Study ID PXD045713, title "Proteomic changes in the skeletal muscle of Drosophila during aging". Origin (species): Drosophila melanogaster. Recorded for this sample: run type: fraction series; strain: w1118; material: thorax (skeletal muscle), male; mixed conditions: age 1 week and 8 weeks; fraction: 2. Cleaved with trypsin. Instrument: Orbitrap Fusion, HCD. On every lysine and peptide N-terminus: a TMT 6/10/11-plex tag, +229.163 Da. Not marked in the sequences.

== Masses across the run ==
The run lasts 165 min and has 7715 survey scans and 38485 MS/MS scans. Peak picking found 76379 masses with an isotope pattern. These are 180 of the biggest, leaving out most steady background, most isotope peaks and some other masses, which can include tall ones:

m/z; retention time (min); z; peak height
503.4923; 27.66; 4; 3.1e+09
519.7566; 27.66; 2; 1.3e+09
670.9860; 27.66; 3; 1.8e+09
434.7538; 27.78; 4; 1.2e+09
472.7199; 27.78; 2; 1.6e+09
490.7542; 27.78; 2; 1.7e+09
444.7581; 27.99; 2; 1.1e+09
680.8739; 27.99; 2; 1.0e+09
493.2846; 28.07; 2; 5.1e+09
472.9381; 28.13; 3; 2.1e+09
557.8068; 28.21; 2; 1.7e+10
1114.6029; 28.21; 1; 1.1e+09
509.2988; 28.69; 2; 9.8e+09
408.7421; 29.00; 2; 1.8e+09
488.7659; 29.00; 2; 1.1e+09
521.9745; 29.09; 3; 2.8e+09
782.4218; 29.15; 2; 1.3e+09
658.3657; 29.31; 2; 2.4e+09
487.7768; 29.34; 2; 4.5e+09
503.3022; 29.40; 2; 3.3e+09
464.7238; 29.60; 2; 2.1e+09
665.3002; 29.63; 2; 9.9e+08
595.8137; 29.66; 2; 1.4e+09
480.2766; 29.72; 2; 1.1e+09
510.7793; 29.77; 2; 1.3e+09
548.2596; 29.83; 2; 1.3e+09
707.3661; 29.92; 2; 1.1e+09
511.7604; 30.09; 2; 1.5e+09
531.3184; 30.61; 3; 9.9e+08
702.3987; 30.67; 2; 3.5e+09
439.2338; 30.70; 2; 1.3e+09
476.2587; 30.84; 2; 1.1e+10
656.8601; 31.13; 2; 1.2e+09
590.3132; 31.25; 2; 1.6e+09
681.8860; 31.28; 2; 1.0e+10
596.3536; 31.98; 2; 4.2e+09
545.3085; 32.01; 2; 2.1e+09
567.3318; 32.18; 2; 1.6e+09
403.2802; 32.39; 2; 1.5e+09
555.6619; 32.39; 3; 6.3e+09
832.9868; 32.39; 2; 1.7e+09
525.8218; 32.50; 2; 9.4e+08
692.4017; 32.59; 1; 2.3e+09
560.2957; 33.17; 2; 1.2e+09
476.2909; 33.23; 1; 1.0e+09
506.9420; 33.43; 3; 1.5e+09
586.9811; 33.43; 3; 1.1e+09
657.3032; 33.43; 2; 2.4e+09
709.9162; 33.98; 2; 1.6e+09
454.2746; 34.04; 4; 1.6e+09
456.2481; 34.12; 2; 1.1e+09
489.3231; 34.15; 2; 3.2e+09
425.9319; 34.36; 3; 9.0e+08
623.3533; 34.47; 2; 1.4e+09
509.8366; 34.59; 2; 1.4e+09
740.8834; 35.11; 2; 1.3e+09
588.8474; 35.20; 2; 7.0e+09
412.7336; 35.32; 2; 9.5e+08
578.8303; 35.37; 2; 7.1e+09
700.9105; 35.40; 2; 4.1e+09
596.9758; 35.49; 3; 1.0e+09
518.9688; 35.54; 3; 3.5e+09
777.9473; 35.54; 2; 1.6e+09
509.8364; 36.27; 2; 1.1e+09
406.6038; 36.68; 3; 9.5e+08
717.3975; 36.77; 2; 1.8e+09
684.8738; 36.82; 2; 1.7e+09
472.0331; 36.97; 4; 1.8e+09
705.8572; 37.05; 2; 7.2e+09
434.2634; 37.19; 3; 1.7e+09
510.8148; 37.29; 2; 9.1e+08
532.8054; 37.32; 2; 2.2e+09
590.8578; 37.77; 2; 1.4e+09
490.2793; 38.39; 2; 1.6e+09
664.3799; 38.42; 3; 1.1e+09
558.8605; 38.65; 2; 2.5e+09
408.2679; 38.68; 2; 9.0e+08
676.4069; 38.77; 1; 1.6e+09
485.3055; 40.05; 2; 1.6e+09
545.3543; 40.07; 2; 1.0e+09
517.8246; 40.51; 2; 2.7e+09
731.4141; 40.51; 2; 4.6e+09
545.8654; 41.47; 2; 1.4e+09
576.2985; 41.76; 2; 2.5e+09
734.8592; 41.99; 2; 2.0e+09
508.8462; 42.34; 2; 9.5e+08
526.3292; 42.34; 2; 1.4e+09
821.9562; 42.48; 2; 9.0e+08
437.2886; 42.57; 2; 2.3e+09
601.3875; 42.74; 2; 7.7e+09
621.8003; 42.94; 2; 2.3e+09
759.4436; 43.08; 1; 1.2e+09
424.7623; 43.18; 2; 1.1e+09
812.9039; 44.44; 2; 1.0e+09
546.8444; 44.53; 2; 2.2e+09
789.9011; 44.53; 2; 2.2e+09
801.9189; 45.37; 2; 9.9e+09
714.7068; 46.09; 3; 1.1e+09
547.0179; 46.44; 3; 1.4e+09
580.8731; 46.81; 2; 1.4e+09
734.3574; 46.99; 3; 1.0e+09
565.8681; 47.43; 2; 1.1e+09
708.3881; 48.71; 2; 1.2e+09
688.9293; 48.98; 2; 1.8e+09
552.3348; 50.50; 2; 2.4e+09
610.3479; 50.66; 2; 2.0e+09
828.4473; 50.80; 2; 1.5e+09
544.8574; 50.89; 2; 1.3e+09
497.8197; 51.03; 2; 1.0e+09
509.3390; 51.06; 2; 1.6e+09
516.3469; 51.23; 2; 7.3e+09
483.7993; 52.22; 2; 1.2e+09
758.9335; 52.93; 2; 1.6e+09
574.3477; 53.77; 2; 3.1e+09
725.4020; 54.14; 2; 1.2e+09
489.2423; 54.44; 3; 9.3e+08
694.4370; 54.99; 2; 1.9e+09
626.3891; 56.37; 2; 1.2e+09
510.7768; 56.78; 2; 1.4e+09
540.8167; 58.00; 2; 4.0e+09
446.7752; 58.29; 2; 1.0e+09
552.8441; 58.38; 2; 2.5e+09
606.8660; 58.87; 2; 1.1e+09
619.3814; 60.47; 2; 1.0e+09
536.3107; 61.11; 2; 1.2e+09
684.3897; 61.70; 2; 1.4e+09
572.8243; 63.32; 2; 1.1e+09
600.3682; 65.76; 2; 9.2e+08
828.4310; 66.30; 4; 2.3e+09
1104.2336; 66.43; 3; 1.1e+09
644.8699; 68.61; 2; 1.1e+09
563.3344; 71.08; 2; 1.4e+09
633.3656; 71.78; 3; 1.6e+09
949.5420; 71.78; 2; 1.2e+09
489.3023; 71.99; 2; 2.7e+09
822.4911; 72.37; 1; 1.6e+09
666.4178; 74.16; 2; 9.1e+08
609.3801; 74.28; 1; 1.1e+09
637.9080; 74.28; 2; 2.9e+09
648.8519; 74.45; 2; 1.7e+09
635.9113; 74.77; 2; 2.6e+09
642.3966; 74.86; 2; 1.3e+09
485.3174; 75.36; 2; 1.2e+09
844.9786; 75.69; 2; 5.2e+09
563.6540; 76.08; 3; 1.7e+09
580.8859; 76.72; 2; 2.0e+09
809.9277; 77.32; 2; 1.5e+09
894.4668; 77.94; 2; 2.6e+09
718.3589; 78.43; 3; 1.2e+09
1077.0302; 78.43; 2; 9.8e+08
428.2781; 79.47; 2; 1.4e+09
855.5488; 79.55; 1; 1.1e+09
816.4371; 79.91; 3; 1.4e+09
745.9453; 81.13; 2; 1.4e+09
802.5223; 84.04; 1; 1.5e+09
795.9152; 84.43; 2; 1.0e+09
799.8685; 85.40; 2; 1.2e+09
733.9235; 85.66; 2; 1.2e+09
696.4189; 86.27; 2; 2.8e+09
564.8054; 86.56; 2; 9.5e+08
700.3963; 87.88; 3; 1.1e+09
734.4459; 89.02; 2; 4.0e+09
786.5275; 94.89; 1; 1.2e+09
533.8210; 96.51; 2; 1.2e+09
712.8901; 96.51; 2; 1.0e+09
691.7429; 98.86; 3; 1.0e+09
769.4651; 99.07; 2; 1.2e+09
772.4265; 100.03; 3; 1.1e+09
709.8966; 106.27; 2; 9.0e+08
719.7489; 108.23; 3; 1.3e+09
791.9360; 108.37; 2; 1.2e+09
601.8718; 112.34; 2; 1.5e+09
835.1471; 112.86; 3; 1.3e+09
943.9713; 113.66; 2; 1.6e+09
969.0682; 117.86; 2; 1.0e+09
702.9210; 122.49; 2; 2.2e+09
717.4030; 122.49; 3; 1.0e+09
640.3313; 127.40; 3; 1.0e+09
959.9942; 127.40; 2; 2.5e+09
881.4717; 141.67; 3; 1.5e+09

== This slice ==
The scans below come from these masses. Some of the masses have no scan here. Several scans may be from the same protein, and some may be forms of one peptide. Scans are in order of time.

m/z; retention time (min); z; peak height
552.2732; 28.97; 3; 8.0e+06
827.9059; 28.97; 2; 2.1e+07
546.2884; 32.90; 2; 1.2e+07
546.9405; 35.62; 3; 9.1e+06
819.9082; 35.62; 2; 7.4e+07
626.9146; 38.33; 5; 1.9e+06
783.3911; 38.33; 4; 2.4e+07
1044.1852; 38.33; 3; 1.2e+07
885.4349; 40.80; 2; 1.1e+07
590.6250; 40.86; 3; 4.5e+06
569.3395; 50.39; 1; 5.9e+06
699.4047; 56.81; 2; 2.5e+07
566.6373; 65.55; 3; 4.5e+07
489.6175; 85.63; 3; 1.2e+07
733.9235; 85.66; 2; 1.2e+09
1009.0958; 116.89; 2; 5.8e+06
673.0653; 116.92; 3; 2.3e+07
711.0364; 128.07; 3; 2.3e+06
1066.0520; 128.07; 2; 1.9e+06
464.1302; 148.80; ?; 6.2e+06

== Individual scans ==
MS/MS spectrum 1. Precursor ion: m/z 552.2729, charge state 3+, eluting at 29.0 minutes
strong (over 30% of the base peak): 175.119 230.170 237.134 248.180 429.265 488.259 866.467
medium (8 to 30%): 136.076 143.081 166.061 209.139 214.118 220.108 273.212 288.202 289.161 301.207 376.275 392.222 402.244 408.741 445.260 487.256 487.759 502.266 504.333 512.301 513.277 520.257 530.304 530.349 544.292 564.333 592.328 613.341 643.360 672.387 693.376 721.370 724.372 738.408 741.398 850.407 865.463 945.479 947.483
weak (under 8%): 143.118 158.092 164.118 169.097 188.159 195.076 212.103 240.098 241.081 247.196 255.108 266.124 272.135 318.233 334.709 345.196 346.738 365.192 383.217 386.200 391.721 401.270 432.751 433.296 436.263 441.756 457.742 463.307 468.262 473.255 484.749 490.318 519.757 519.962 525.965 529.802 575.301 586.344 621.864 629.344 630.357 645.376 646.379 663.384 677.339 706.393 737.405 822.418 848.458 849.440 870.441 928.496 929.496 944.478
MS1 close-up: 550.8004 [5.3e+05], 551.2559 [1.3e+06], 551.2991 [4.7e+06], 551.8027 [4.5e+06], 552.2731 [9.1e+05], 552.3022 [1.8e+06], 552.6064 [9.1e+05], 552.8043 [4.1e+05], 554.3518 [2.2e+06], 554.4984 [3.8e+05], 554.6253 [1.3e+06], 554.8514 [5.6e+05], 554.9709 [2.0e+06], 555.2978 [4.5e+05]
Rank 1: AQYEEQM[Oxidation]QINR, 99%
Source protein: Lamin Dm0 (Lam, P08928)
Fragment ions: 136.08 [Y immonium]; 158.09 [y1-NH3]; 175.12 [y1]; 230.17 [whole tag]; 272.14 [y2-NH3]; 273.21 [a1]; 289.16 [y2]; 301.21 [b1]; 401.27 [a2]; 402.24 [y3]; 429.27 [b2]; 513.28 [y4-NH3]; 530.30 [y4]; 564.33 [a3]; 575.30 [b3-NH3]; 592.33 [b3]; 613.34 [y5-CH4SO]; 677.34 [y5]; 693.38 [a4]; 721.37 [b4]; 741.40 [y6-CH4SO]; 822.42 [a5]; 850.41 [b5]; 870.44 [y7-CH4SO]

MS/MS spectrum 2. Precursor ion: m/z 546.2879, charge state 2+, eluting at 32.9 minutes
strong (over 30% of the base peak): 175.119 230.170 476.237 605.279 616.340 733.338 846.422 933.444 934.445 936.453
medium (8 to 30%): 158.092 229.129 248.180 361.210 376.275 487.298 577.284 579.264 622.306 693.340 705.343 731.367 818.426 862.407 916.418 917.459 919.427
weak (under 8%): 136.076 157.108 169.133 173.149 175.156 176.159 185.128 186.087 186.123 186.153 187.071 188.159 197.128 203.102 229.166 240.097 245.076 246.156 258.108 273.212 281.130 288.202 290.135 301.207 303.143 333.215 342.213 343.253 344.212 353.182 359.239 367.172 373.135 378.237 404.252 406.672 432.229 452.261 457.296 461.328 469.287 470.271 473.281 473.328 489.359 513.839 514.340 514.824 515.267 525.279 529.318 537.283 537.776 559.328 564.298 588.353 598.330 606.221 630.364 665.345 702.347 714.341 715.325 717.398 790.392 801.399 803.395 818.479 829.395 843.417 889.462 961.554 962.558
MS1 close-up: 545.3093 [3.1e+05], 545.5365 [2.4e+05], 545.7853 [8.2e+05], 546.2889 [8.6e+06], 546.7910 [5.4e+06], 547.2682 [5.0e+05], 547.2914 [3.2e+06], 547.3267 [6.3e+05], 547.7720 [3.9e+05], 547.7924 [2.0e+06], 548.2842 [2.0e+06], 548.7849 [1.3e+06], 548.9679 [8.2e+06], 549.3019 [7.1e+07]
Rank 1: MDEQLAR, 99%
Source protein: Carnosine N-methyltransferase unmet (unmet, Q9I7X6)
Fragment ions: 157.11 [y1-H2O]; 158.09 [y1-NH3]; 175.12 [y1]; 185.13 [internal LA]; 229.13 [y2-NH3]; 230.17 [whole tag]; 240.10 [internal EQ-H2O]; 245.08 [internal DE]; 246.16 [y2]; 258.11 [internal EQ]; 333.22 [a1]; 342.21 [y3-NH3]; 359.24 [y3]; 361.21 [b1]; 373.14 [internal DEQ]; 469.29 [y4-H2O]; 470.27 [y4-NH3]; 476.24 [b2]; 487.30 [y4]; 537.28 [parent-H2O++]; 537.78 [parent-NH3++]; 577.28 [a3]; 598.33 [y5-H2O]; 605.28 [b3]; 616.34 [y5]; 705.34 [a4]; 714.34 [y6-NH3]; 715.33 [b4-H2O]; 731.37 [y6]; 733.34 [b4]; 818.43 [a5]; 829.40 [b5-NH3]; 846.42 [b5]; 889.46 [a6]; 917.46 [b6]

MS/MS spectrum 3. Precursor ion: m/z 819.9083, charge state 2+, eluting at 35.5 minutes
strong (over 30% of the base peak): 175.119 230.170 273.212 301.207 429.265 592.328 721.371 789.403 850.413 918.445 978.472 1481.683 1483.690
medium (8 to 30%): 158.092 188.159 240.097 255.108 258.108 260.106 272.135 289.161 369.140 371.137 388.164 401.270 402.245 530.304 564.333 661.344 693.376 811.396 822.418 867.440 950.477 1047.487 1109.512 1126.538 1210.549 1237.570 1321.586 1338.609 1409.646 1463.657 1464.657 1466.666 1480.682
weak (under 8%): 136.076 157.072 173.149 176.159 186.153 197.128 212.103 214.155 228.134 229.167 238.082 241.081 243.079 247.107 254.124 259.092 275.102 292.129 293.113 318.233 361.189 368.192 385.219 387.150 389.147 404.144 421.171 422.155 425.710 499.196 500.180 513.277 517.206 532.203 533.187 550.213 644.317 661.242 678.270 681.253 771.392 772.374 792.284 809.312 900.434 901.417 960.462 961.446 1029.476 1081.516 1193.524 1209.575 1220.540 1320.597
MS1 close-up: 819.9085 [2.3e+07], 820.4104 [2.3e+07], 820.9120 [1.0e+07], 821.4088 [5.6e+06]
Compared with scan 1, this peptide measures about 15.99 Da lighter. Recurring here: that scan's b2, b3, b4, b5, y1, y2, y3 and y4. Moved by the same mass: scan 1's y5 to 661.34.
Rank 1: AQYEEQMQINR, 99%
Source protein: Lamin Dm0 (Lam, P08928)
Fragment ions: 136.08 [Y immonium]; 158.09 [y1-NH3]; 175.12 [y1]; 228.13 [internal IN]; 230.17 [whole tag]; 240.10 [internal EQ-H2O]; 241.08 [internal EE-H2O]; 258.11 [internal EQ]; 259.09 [internal EE]; 260.11 [internal QM]; 272.14 [y2-NH3]; 273.21 [a1]; 275.10 [internal YE-H2O]; 289.16 [y2]; 292.13 [internal QY]; 293.11 [internal YE]; 301.21 [b1]; 369.14 [internal EEQ-H2O]; 371.14 [internal EQM-H2O]; 385.22 [y3-NH3]; 387.15 [internal EEQ]; 388.16 [internal QMQ]; 389.15 [internal EQM]; 401.27 [a2]; 402.25 [y3]; 404.14 [internal YEE-H2O]; 421.17 [internal QYE]; 422.16 [internal YEE]; 429.27 [b2]; 513.28 [y4-NH3]; 517.21 [internal EQMQ]; 530.30 [y4]; 550.21 [internal QYEE]; 564.33 [a3]; 592.33 [b3]; 644.32 [y5-NH3]; 661.34 [y5]; 693.38 [a4]; 721.37 [b4]; 772.37 [y6-NH3]; 789.40 [y6]; 811.40 [parent-NH3++]; 822.42 [a5]; 850.41 [b5]; 900.43 [y7-H2O]; 901.42 [y7-NH3]; 918.45 [y7]; 950.48 [a6]; 960.46 [b6-H2O]; 961.45 [b6-NH3]; 978.47 [b6]; 1029.48 [y8-H2O]; 1047.49 [y8]; 1081.52 [a7]; 1109.51 [b7]; 1193.52 [y9-NH3]; 1209.58 [a8]; 1210.55 [y9]; 1220.54 [b8-NH3]; 1237.57 [b8]; 1320.60 [y10-H2O]; 1321.59 [y10-NH3]; 1338.61 [y10]

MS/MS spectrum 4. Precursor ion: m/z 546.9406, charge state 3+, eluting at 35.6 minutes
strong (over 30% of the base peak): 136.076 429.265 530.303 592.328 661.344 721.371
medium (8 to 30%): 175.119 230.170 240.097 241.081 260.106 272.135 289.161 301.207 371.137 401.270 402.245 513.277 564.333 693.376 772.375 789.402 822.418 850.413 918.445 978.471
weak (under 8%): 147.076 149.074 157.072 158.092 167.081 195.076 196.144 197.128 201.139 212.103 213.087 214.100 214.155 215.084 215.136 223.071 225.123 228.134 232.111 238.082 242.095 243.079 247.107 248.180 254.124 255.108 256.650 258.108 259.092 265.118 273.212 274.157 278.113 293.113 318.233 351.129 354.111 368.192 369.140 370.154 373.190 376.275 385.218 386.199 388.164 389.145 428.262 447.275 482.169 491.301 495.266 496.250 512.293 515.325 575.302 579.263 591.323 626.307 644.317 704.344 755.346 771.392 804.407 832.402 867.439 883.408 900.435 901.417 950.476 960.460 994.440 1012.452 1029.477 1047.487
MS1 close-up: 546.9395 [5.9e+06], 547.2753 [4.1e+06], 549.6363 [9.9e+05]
The same neutral mass as scan 3, at another charge and at about the same time. Recurring here: scan 3's y1, y2, y3, y4, y5, y6, y7 and y8.
Rank 1: AQYEEQMQINR, 99%
Source protein: Lamin Dm0 (Lam, P08928)
Fragment ions: 136.08 [Y immonium]; 158.09 [y1-NH3]; 175.12 [y1]; 228.13 [internal IN]; 230.17 [whole tag]; 232.11 [internal QM-CO]; 240.10 [internal EQ-H2O]; 241.08 [internal EE-H2O]; 258.11 [internal EQ]; 259.09 [internal EE]; 260.11 [internal QM]; 265.12 [internal YE-CO]; 272.14 [y2-NH3]; 273.21 [a1]; 289.16 [y2]; 293.11 [internal YE]; 301.21 [b1]; 371.14 [internal EQM-H2O]; 373.19 [internal MQI]; 385.22 [y3-NH3]; 388.16 [internal QMQ]; 389.15 [internal EQM]; 401.27 [a2]; 402.25 [y3]; 429.27 [b2]; 512.29 [y4-H2O]; 513.28 [y4-NH3]; 530.30 [y4]; 564.33 [a3]; 575.30 [b3-NH3]; 592.33 [b3]; 644.32 [y5-NH3]; 661.34 [y5]; 693.38 [a4]; 704.34 [b4-NH3]; 721.37 [b4]; 772.38 [y6-NH3]; 789.40 [y6]; 822.42 [a5]; 832.40 [b5-H2O]; 850.41 [b5]; 900.44 [y7-H2O]; 901.42 [y7-NH3]; 918.45 [y7]; 950.48 [a6]; 960.46 [b6-H2O]; 978.47 [b6]; 1029.48 [y8-H2O]; 1047.49 [y8]

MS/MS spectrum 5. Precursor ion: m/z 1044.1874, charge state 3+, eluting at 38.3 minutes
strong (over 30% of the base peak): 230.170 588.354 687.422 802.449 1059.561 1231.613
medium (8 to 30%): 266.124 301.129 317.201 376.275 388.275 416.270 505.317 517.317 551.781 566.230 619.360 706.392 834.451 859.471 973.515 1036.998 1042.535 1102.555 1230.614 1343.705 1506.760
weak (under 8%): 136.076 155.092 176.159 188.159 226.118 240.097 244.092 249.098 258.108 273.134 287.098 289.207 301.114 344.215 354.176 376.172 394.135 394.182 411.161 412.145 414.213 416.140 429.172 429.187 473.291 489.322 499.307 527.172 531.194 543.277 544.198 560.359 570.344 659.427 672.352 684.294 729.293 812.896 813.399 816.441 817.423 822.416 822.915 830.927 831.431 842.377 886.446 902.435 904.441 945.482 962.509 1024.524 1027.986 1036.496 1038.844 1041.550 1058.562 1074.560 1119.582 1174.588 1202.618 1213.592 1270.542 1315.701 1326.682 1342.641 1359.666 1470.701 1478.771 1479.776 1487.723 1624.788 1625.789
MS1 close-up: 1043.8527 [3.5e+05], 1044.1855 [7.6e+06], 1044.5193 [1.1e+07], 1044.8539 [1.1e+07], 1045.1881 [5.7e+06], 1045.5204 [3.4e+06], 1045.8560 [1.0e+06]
Rank 1: SVTAVDGNEQLYHQQGDPQQSNEK, 99%
Source protein: Lamin Dm0 (Lam, P08928)
Fragment ions: 136.08 [Y immonium]; 226.12 [internal PQ]; 230.17 [whole tag]; 240.10 [internal EQ-H2O]; 244.09 [internal NE]; 258.11 [internal EQ]; 266.12 [internal HQ]; 273.13 [internal YH-CO]; 287.10 [internal DGN]; 289.21 [a1]; 301.11 [internal GNE]; 301.13 [internal YH]; 317.20 [b1]; 354.18 [internal PQQ]; 376.28 [y1]; 388.28 [a2]; 394.18 [internal HQQ]; 414.21 [internal LYH]; 416.14 [internal DGNE]; 416.27 [b2]; 429.17 [internal GNEQ]; 429.19 [internal YHQ]; 489.32 [a3]; 499.31 [b3-H2O]; 505.32 [y2]; 517.32 [b3]; 560.36 [a4]; 570.34 [b4-H2O]; 588.35 [b4]; 619.36 [y3]; 659.43 [a5]; 684.29 [internal PQQSNE]; 687.42 [b5]; 706.39 [y4]; 802.45 [b6]; 812.90 [y12++]; 813.40 [y12++ 13C]; 816.44 [y5-H2O]; 817.42 [y5-NH3]; 822.42 [b13++]; 822.92 [b13++ 13C]; 834.45 [y5]; 859.47 [b7]; 886.45 [b14++]; 945.48 [y6-NH3]; 962.51 [y6]; 973.52 [b8]; 1027.99 [b17-NH3++]; 1036.50 [b17++]; 1037.00 [b17++ 13C]; 1041.55 [y7-H2O]; 1042.54 [y7-NH3]; 1059.56 [y7]; 1074.56 [a9]; 1102.56 [b9]; 1174.59 [y8]; 1202.62 [a10]; 1213.59 [b10-NH3]; 1230.61 [b10]; 1231.61 [y9]; 1315.70 [a11]; 1326.68 [b11-NH3]; 1342.64 [y10-NH3]; 1343.71 [b11]; 1359.67 [y10]; 1470.70 [y11-NH3]; 1478.77 [a12]; 1479.78 [a12 13C]; 1487.72 [y11]; 1506.76 [b12]; 1624.79 [y12]; 1625.79 [y12 13C]

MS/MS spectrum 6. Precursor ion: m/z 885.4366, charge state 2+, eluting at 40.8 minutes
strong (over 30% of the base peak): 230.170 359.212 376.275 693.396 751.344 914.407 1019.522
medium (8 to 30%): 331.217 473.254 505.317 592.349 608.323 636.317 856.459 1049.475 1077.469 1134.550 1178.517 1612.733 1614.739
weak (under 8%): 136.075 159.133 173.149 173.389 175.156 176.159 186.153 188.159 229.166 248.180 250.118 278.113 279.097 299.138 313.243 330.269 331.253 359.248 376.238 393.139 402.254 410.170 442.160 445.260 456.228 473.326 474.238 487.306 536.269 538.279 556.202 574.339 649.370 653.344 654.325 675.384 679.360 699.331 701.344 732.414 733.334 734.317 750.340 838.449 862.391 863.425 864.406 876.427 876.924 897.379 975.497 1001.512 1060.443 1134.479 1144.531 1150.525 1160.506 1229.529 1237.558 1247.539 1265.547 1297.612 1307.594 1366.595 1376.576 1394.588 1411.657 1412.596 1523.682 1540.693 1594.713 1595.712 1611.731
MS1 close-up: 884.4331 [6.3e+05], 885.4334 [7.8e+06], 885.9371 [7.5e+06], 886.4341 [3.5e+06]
Rank 1: ENYDYYTSEK, 99%
Source protein: Nucleoprotein TPR (Mgtor, A1Z8P9)
Fragment ions: 136.08 [Y immonium]; 230.17 [whole tag]; 250.12 [internal NY-CO]; 278.11 [internal NY]; 279.10 [internal YD]; 331.22 [a1]; 359.21 [b1]; 359.25 [y1-NH3]; 376.28 [y1]; 393.14 [internal NYD]; 442.16 [internal YDY]; 445.26 [a2]; 456.23 [b2-NH3]; 473.25 [b2]; 487.31 [y2-H2O]; 505.32 [y2]; 556.20 [internal NYDY]; 574.34 [y3-H2O]; 592.35 [y3]; 608.32 [a3]; 636.32 [b3]; 675.38 [y4-H2O]; 693.40 [y4]; 733.33 [b4-H2O]; 734.32 [b4-NH3]; 751.34 [b4]; 838.45 [y5-H2O]; 856.46 [y5]; 876.43 [parent-H2O++]; 876.92 [parent-NH3++]; 897.38 [b5-NH3]; 914.41 [b5]; 1001.51 [y6-H2O]; 1019.52 [y6]; 1049.48 [a6]; 1060.44 [b6-NH3]; 1077.47 [b6]; 1134.55 [y7]; 1150.53 [a7]; 1160.51 [b7-H2O]; 1178.52 [b7]; 1237.56 [a8]; 1247.54 [b8-H2O]; 1265.55 [b8]; 1297.61 [y8]; 1366.60 [a9]; 1376.58 [b9-H2O]; 1394.59 [b9]; 1411.66 [y9]

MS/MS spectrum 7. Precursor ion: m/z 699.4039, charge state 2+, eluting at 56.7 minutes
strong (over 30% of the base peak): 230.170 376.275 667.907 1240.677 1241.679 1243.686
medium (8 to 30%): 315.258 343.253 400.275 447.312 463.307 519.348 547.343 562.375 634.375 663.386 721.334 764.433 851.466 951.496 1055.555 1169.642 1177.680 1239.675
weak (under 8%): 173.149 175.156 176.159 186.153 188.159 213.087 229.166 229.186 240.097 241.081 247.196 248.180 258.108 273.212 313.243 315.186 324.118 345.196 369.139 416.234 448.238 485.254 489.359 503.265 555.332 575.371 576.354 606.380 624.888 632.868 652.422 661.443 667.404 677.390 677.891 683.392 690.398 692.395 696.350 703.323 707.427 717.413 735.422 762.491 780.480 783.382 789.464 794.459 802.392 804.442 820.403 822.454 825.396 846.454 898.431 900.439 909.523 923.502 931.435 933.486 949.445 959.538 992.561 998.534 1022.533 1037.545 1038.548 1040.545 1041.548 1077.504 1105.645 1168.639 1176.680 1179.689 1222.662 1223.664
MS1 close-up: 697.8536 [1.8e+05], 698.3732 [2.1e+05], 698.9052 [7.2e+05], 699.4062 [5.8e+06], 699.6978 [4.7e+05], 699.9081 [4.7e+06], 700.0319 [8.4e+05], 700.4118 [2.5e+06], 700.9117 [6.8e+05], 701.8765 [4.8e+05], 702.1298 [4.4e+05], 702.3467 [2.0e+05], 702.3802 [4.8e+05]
Rank 1: LGFSTSEAK, 99%
Source protein: Transcription termination factor, mitochondrial (mTTF, Q9V3F3)
Fragment ions: 230.17 [whole tag]; 315.26 [a1]; 343.25 [b1]; 376.28 [y1]; 400.28 [b2]; 447.31 [y2]; 519.35 [a3]; 547.34 [b3]; 576.35 [y3]; 606.38 [a4]; 634.38 [b4]; 663.39 [y4]; 690.40 [parent-H2O++]; 707.43 [a5]; 717.41 [b5-H2O]; 735.42 [b5]; 764.43 [y5]; 794.46 [a6]; 804.44 [b6-H2O]; 822.45 [b6]; 851.47 [y6]; 923.50 [a7]; 933.49 [b7-H2O]; 951.50 [b7]; 998.53 [y7]; 1022.53 [b8]; 1037.55 [y8-H2O]; 1038.55 [y8-H2O 13C]; 1055.56 [y8]

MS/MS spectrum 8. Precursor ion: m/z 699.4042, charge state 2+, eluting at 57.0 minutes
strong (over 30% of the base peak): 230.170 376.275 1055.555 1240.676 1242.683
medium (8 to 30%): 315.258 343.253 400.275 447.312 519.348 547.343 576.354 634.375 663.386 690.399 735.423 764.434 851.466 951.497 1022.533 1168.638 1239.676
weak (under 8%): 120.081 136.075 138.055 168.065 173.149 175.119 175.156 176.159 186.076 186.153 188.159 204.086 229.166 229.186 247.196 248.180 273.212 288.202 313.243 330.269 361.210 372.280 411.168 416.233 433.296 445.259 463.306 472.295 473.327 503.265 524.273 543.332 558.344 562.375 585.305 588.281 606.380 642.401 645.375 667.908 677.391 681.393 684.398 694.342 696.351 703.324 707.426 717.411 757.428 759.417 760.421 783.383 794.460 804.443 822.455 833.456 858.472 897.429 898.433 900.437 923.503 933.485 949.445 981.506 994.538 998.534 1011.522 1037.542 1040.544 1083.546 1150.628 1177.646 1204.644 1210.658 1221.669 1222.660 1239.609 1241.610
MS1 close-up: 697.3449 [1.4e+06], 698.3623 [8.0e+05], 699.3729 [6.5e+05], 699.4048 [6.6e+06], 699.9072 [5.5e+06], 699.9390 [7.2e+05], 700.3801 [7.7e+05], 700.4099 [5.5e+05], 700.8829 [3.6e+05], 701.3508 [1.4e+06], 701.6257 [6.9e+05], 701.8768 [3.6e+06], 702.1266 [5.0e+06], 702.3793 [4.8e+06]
The same precursor as scan 7 and at about the same time. Recurring here: scan 7's y1, y2, y3, y4, y5, y6, y7 and y8.
Rank 1: LGFSTSEAK, 99%
Source protein: Transcription termination factor, mitochondrial (mTTF, Q9V3F3)
Fragment ions: 120.08 [F immonium]; 230.17 [whole tag]; 315.26 [a1]; 343.25 [b1]; 372.28 [a2]; 376.28 [y1]; 400.28 [b2]; 447.31 [y2]; 519.35 [a3]; 547.34 [b3]; 558.34 [y3-H2O]; 576.35 [y3]; 606.38 [a4]; 634.38 [b4]; 645.38 [y4-H2O]; 663.39 [y4]; 690.40 [parent-H2O++]; 707.43 [a5]; 717.41 [b5-H2O]; 735.42 [b5]; 764.43 [y5]; 794.46 [a6]; 804.44 [b6-H2O]; 822.46 [b6]; 833.46 [y6-H2O]; 851.47 [y6]; 923.50 [a7]; 933.49 [b7-H2O]; 951.50 [b7]; 981.51 [y7-NH3]; 994.54 [a8]; 998.53 [y7]; 1022.53 [b8]; 1037.54 [y8-H2O]; 1055.56 [y8]

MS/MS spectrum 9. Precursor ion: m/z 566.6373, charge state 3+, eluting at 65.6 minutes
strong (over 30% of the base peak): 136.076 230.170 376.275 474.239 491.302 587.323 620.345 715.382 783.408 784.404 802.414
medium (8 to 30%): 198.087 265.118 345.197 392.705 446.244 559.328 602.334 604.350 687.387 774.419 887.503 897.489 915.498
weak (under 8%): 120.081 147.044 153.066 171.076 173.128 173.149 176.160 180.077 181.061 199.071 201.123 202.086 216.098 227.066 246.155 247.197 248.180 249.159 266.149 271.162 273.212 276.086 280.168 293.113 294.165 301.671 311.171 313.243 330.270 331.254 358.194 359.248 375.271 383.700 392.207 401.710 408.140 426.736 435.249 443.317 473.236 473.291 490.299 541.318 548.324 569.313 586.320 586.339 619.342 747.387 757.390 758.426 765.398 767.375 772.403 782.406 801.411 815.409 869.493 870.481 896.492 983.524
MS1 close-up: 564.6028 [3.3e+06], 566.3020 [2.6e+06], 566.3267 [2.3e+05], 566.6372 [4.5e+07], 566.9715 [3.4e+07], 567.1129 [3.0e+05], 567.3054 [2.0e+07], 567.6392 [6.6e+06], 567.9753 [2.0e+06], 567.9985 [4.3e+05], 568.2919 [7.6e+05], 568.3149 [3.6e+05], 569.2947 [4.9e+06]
Rank 1: DEIQSLYEDK, 99%
Source protein: Lamin Dm0 (Lam, P08928)
Fragment ions: 136.08 [Y immonium]; 173.13 [internal SL-CO]; 198.09 [internal QS-H2O]; 201.12 [internal SL]; 216.10 [internal QS]; 230.17 [whole tag]; 246.16 [y2++]; 265.12 [internal YE-CO]; 293.11 [internal YE]; 301.67 [y3-H2O++]; 345.20 [b1]; 359.25 [y1-NH3]; 376.28 [y1]; 392.21 [y4++]; 408.14 [internal YED]; 446.24 [a2]; 473.29 [y2-H2O]; 474.24 [b2]; 491.30 [y2]; 559.33 [a3]; 569.31 [b3-H2O]; 587.32 [b3]; 602.33 [y3-H2O]; 620.35 [y3]; 687.39 [a4]; 715.38 [b4]; 765.40 [y4-H2O]; 774.42 [a5]; 783.41 [y4]; 784.40 [b5-H2O]; 802.41 [b5]; 887.50 [a6]; 896.49 [y5]; 897.49 [b6-H2O]; 915.50 [b6]; 983.52 [y6]

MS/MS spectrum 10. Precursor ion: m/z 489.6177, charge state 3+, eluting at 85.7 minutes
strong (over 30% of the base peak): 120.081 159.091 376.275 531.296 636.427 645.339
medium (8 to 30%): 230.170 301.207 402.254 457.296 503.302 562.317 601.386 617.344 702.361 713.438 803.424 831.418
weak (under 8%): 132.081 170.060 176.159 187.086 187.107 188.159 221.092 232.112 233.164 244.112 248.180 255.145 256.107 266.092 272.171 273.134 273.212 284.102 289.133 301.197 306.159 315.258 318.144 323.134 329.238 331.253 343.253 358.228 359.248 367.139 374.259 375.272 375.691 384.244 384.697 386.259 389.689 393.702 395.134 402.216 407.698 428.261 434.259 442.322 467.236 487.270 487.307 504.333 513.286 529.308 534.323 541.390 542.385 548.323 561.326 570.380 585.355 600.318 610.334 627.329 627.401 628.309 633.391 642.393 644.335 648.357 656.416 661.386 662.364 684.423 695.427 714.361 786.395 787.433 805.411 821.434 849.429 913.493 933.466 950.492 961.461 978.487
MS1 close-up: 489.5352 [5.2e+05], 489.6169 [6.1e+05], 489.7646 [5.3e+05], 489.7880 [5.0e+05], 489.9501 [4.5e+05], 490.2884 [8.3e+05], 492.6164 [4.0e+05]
Rank 1: ATENWFIK, 99%
Source protein: NADH dehydrogenase [ubiquinone] 1 beta subcomplex subunit 10 (ND-PDSW, Q9VQR2)
Fragment ions: 120.08 [F immonium]; 159.09 [W immonium]; 230.17 [whole tag]; 273.21 [a1]; 301.21 [b1]; 359.25 [y1-NH3]; 374.26 [a2]; 376.28 [y1]; 384.24 [b2-H2O]; 402.25 [b2]; 503.30 [a3]; 513.29 [b3-H2O]; 531.30 [b3]; 617.34 [a4]; 627.33 [b4-H2O]; 628.31 [b4-NH3]; 636.43 [y3]; 645.34 [b4]; 803.42 [a5]; 831.42 [b5]; 950.49 [a6]; 961.46 [b6-NH3]; 978.49 [b6]

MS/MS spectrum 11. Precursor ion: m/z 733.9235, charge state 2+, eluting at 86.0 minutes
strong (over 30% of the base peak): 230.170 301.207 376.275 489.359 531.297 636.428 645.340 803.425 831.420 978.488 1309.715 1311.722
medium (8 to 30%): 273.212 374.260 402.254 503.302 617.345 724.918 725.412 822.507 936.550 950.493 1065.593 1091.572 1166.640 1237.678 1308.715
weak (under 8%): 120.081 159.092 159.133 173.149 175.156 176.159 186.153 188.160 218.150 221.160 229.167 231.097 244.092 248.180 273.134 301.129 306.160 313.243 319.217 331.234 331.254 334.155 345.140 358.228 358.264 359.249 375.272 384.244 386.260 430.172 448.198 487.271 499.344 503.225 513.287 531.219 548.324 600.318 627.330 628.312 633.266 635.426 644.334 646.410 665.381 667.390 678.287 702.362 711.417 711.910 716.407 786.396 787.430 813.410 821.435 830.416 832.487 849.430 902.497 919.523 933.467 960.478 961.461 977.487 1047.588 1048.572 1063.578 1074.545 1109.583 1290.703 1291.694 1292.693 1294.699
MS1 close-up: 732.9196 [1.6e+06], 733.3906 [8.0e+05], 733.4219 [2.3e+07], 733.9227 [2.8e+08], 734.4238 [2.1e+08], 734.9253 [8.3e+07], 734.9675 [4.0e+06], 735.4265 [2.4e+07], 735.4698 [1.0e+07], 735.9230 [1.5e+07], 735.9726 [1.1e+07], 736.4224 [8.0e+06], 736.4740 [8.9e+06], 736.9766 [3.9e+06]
The same neutral mass as scan 10, at another charge and at about the same time. The peaks in common include scan 10's b1, b2, b3, b4, b5, b6, y1 and y3.
Rank 1: ATENWFIK, 99%
Source protein: NADH dehydrogenase [ubiquinone] 1 beta subcomplex subunit 10 (ND-PDSW, Q9VQR2)
Fragment ions: 120.08 [F immonium]; 159.09 [W immonium]; 230.17 [whole tag]; 231.10 [internal TE]; 244.09 [internal EN]; 273.13 [internal NW-CO]; 273.21 [a1]; 301.13 [internal NW]; 301.21 [b1]; 306.16 [internal WF-CO]; 334.16 [internal WF]; 345.14 [internal TEN]; 358.26 [y1-H2O]; 359.25 [y1-NH3]; 374.26 [a2]; 376.28 [y1]; 384.24 [b2-H2O]; 402.25 [b2]; 430.17 [internal ENW]; 448.20 [internal NWF]; 489.36 [y2]; 503.30 [a3]; 513.29 [b3-H2O]; 531.22 [internal TENW]; 531.30 [b3]; 617.35 [a4]; 627.33 [b4-H2O]; 628.31 [b4-NH3]; 636.43 [y3]; 645.34 [b4]; 724.92 [parent-H2O++]; 725.41 [parent-NH3++]; 803.43 [a5]; 813.41 [b5-H2O]; 822.51 [y4]; 831.42 [b5]; 919.52 [y5-NH3]; 936.55 [y5]; 950.49 [a6]; 960.48 [b6-H2O]; 961.46 [b6-NH3]; 978.49 [b6]; 1047.59 [y6-H2O]; 1048.57 [y6-NH3]; 1063.58 [a7]; 1065.59 [y6]; 1074.55 [b7-NH3]; 1091.57 [b7]; 1166.64 [y7]

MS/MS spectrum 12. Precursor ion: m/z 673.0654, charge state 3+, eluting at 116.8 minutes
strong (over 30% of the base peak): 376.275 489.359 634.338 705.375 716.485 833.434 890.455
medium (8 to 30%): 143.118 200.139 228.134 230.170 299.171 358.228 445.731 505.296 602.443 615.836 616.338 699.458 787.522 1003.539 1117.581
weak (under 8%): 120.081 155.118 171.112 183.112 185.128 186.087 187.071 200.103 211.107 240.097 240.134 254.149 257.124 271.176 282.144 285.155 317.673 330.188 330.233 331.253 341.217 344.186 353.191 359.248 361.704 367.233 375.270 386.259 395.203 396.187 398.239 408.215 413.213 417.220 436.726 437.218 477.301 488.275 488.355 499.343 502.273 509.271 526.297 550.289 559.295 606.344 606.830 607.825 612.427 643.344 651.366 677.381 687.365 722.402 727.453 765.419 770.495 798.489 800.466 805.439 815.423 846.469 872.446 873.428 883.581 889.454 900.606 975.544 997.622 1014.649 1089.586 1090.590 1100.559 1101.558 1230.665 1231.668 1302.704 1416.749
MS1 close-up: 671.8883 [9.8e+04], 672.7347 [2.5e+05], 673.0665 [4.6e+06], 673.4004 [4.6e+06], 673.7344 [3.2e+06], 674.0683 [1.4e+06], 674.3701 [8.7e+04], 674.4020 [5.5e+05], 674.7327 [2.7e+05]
Rank 1: QFEAQGINLANIIK, 99%
Source protein: Armadillo repeat-containing protein 6 homolog (CG5721, Q7K486)
Fragment ions: 120.08 [F immonium]; 143.12 [internal GI-CO]; 171.11 [internal GI]; 185.13 [internal LA]; 186.09 [internal QG]; 200.10 [internal AQ]; 200.14 [internal IN-CO]; 228.13 [internal IN]; 230.17 [whole tag]; 257.12 [internal AQG]; 285.16 [internal GIN]; 299.17 [internal QGI]; 330.23 [a1]; 341.22 [internal INL]; 358.23 [b1]; 359.25 [y1-NH3]; 376.28 [y1]; 398.24 [internal GINL]; 413.21 [internal QGIN]; 477.30 [a2]; 488.28 [b2-NH3]; 489.36 [y2]; 505.30 [b2]; 602.44 [y3]; 606.34 [a3]; 634.34 [b3]; 677.38 [a4]; 687.37 [b4-H2O]; 699.46 [y4-NH3]; 705.38 [b4]; 716.49 [y4]; 770.50 [y5-NH3]; 787.52 [y5]; 805.44 [a5]; 815.42 [b5-H2O]; 833.43 [b5]; 872.45 [b6-H2O]; 873.43 [b6-NH3]; 883.58 [y6-NH3]; 890.46 [b6]; 900.61 [y6]; 975.54 [a7]; 997.62 [y7-NH3]; 1003.54 [b7]; 1014.65 [y7]; 1089.59 [a8]; 1090.59 [a8 13C]; 1100.56 [b8-NH3]; 1101.56 [b8-NH3 13C]; 1117.58 [b8]; 1230.67 [b9]; 1231.67 [b9 13C]

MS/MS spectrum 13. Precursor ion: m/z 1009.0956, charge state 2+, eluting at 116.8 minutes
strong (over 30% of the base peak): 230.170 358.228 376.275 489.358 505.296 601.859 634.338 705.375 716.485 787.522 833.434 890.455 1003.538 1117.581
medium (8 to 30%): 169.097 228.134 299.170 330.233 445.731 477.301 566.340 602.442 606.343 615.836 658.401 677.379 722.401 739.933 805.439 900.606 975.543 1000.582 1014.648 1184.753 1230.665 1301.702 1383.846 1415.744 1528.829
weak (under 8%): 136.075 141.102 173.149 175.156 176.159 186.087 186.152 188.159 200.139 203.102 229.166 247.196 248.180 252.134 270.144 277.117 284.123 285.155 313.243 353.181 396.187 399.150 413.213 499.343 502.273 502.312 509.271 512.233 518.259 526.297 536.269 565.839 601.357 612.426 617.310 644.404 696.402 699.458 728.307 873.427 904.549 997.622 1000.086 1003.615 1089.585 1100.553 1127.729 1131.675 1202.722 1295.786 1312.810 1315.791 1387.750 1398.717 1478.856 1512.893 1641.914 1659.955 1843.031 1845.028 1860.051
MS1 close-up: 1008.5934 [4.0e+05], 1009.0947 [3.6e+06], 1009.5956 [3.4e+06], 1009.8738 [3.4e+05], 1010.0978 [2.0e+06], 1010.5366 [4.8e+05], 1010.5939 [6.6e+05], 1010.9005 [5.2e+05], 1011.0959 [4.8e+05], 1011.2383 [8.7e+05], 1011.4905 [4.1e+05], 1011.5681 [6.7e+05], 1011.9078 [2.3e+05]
The same neutral mass as scan 12, at another charge and at about the same time. The peaks in common include that scan's b9, y1, y2, y3, y4, y5, y6 and y7.
Rank 1: QFEAQGINLANIIK, 99%
Source protein: Armadillo repeat-containing protein 6 homolog (CG5721, Q7K486)
Fragment ions: 186.09 [internal QG]; 200.14 [internal IN-CO]; 228.13 [internal IN]; 230.17 [whole tag]; 277.12 [internal FE]; 285.16 [internal GIN]; 299.17 [internal QGI]; 330.23 [a1]; 358.23 [b1]; 376.28 [y1]; 413.21 [internal QGIN]; 477.30 [a2]; 489.36 [y2]; 505.30 [b2]; 602.44 [y3]; 606.34 [a3]; 617.31 [b3-NH3]; 634.34 [b3]; 677.38 [a4]; 699.46 [y4-NH3]; 705.38 [b4]; 716.49 [y4]; 787.52 [y5]; 805.44 [a5]; 833.43 [b5]; 873.43 [b6-NH3]; 890.46 [b6]; 900.61 [y6]; 975.54 [a7]; 997.62 [y7-NH3]; 1000.09 [parent-H2O++]; 1000.58 [parent-NH3++]; 1003.54 [b7]; 1014.65 [y7]; 1089.59 [a8]; 1100.55 [b8-NH3]; 1117.58 [b8]; 1127.73 [y8]; 1184.75 [y9]; 1230.67 [b9]; 1295.79 [y10-NH3]; 1301.70 [b10]; 1312.81 [y10]; 1383.85 [y11]; 1387.75 [a11]; 1398.72 [b11-NH3]; 1415.74 [b11]; 1512.89 [y12]; 1528.83 [b12]; 1641.91 [b13]; 1659.96 [y13]

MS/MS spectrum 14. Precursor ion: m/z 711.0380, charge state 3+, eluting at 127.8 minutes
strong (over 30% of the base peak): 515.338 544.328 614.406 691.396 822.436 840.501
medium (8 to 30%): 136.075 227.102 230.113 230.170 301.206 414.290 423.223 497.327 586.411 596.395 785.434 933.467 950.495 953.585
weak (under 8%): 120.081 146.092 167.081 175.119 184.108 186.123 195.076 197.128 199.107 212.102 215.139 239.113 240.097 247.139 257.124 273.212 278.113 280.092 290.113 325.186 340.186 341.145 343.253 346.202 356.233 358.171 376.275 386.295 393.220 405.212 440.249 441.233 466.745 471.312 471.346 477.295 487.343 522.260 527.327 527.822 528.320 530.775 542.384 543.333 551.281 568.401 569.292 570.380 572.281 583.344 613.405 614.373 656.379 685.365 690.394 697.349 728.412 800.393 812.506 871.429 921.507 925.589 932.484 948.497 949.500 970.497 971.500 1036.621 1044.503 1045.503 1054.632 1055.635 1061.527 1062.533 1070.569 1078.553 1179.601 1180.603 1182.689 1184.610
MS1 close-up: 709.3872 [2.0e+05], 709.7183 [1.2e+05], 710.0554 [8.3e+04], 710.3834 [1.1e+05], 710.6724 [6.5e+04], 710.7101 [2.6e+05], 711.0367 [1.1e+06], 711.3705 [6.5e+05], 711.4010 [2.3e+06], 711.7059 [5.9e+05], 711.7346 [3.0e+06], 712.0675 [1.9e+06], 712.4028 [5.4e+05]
Rank 1: LAEANGYNVVADLFYSR, 99%
Source protein: S-adenosylmethionine decarboxylase proenzyme (SamDC, P91931)
Fragment ions: 120.08 [F immonium]; 136.08 [Y immonium]; 175.12 [y1]; 230.17 [whole tag]; 343.25 [b1]; 386.30 [a2]; 414.29 [b2]; 515.34 [a3]; 543.33 [b3]; 572.28 [y4]; 614.37 [b4]; 685.37 [y5]; 728.41 [b5]; 785.43 [b6]; 800.39 [y6]; 871.43 [y7]; 948.50 [b7]; 949.50 [b7 13C]; 970.50 [y8]; 1045.50 [b8-NH3]; 1062.53 [b8]

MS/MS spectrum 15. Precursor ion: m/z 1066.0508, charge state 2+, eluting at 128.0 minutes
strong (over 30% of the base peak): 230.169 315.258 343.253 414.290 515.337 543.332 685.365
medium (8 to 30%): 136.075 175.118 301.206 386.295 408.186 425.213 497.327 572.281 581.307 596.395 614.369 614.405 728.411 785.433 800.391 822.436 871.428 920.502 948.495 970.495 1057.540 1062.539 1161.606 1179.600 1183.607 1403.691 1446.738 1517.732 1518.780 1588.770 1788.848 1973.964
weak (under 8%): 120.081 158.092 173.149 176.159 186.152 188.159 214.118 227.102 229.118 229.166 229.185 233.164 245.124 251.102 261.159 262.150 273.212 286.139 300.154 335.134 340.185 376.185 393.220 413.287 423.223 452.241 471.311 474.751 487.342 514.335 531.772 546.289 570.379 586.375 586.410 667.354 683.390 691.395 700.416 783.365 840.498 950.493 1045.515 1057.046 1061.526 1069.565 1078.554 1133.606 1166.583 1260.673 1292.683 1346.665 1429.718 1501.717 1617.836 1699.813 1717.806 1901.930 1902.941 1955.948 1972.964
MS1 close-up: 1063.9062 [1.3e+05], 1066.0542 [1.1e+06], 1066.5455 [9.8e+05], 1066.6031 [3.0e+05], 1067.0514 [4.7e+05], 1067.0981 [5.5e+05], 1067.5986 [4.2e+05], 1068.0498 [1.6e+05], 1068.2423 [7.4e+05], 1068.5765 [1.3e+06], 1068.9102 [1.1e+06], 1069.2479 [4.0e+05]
The same neutral mass as scan 14, in a different charge state and at about the same time. Shared peaks include that scan's b7, b8, y1, y4, y5, y6, y7 and y8.
Rank 1: LAEANGYNVVADLFYSR, 99%
Source protein: S-adenosylmethionine decarboxylase proenzyme (SamDC, P91931)
Fragment ions: 120.08 [F immonium]; 136.08 [Y immonium]; 158.09 [y1-NH3]; 175.12 [y1]; 214.12 [internal NV]; 229.12 [internal DL]; 230.17 [whole tag]; 233.16 [internal LF-CO]; 245.12 [y2-NH3]; 251.10 [internal YS]; 261.16 [internal LF]; 262.15 [y2]; 286.14 [internal VAD]; 300.15 [internal ADL]; 315.26 [a1]; 335.13 [internal NGY]; 343.25 [b1]; 376.19 [internal DLF]; 386.30 [a2]; 408.19 [y3-NH3]; 414.29 [b2]; 425.21 [y3]; 515.34 [a3]; 543.33 [b3]; 572.28 [y4]; 586.38 [a4]; 614.37 [b4]; 667.35 [y5-H2O]; 685.37 [y5]; 700.42 [a5]; 728.41 [b5]; 783.37 [y6-NH3]; 785.43 [b6]; 800.39 [y6]; 871.43 [y7]; 920.50 [a7]; 948.50 [b7]; 970.50 [y8]; 1045.52 [b8-NH3]; 1057.05 [parent-H2O++]; 1057.54 [parent-NH3++]; 1062.54 [b8]; 1069.57 [y9]; 1133.61 [a9]; 1161.61 [b9]; 1166.58 [y10-NH3]; 1183.61 [y10]; 1260.67 [b10]; 1346.67 [y11]; 1403.69 [y12]; 1429.72 [b12-NH3]; 1446.74 [b12]; 1517.73 [y13]; 1588.77 [y14]; 1699.81 [y15-H2O]; 1717.81 [y15]; 1788.85 [y16]

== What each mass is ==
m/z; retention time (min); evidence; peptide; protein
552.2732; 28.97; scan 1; AQYEEQM[Oxidation]QINR; Lam
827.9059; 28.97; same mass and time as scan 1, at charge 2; AQYEEQM[Oxidation]QINR; Lam
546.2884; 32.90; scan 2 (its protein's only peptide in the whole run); MDEQLAR; unmet (rests on one peptide)
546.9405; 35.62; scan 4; AQYEEQMQINR; Lam
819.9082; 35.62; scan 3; AQYEEQMQINR; Lam
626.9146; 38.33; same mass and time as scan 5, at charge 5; SVTAVDGNEQLYHQQGDPQQSNEK; Lam
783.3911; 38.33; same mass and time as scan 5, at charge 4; SVTAVDGNEQLYHQQGDPQQSNEK; Lam
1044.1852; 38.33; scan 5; SVTAVDGNEQLYHQQGDPQQSNEK; Lam
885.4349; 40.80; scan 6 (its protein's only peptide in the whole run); ENYDYYTSEK; Mgtor (rests on one peptide)
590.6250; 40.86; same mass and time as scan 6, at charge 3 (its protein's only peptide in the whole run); ENYDYYTSEK; Mgtor (rests on one peptide)
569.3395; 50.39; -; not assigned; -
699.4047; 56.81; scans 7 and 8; LGFSTSEAK; mTTF
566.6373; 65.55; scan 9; DEIQSLYEDK; Lam
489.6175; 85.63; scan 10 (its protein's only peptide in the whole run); ATENWFIK; ND-PDSW (rests on one peptide)
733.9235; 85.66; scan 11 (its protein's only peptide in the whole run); ATENWFIK; ND-PDSW (rests on one peptide)
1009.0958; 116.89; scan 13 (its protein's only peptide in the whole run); QFEAQGINLANIIK; CG5721 (rests on one peptide)
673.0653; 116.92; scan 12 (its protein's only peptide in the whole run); QFEAQGINLANIIK; CG5721 (rests on one peptide)
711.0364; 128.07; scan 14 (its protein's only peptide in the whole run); LAEANGYNVVADLFYSR; SamDC (rests on one peptide)
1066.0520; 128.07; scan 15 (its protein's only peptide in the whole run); LAEANGYNVVADLFYSR; SamDC (rests on one peptide)
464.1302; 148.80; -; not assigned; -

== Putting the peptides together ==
- Scans 1, 3, 4, 5 and 9: 3 peptides of Lamin Dm0 (Lam, P08928). These scans cover residues 273-293 and 595-618 of its 622 residues.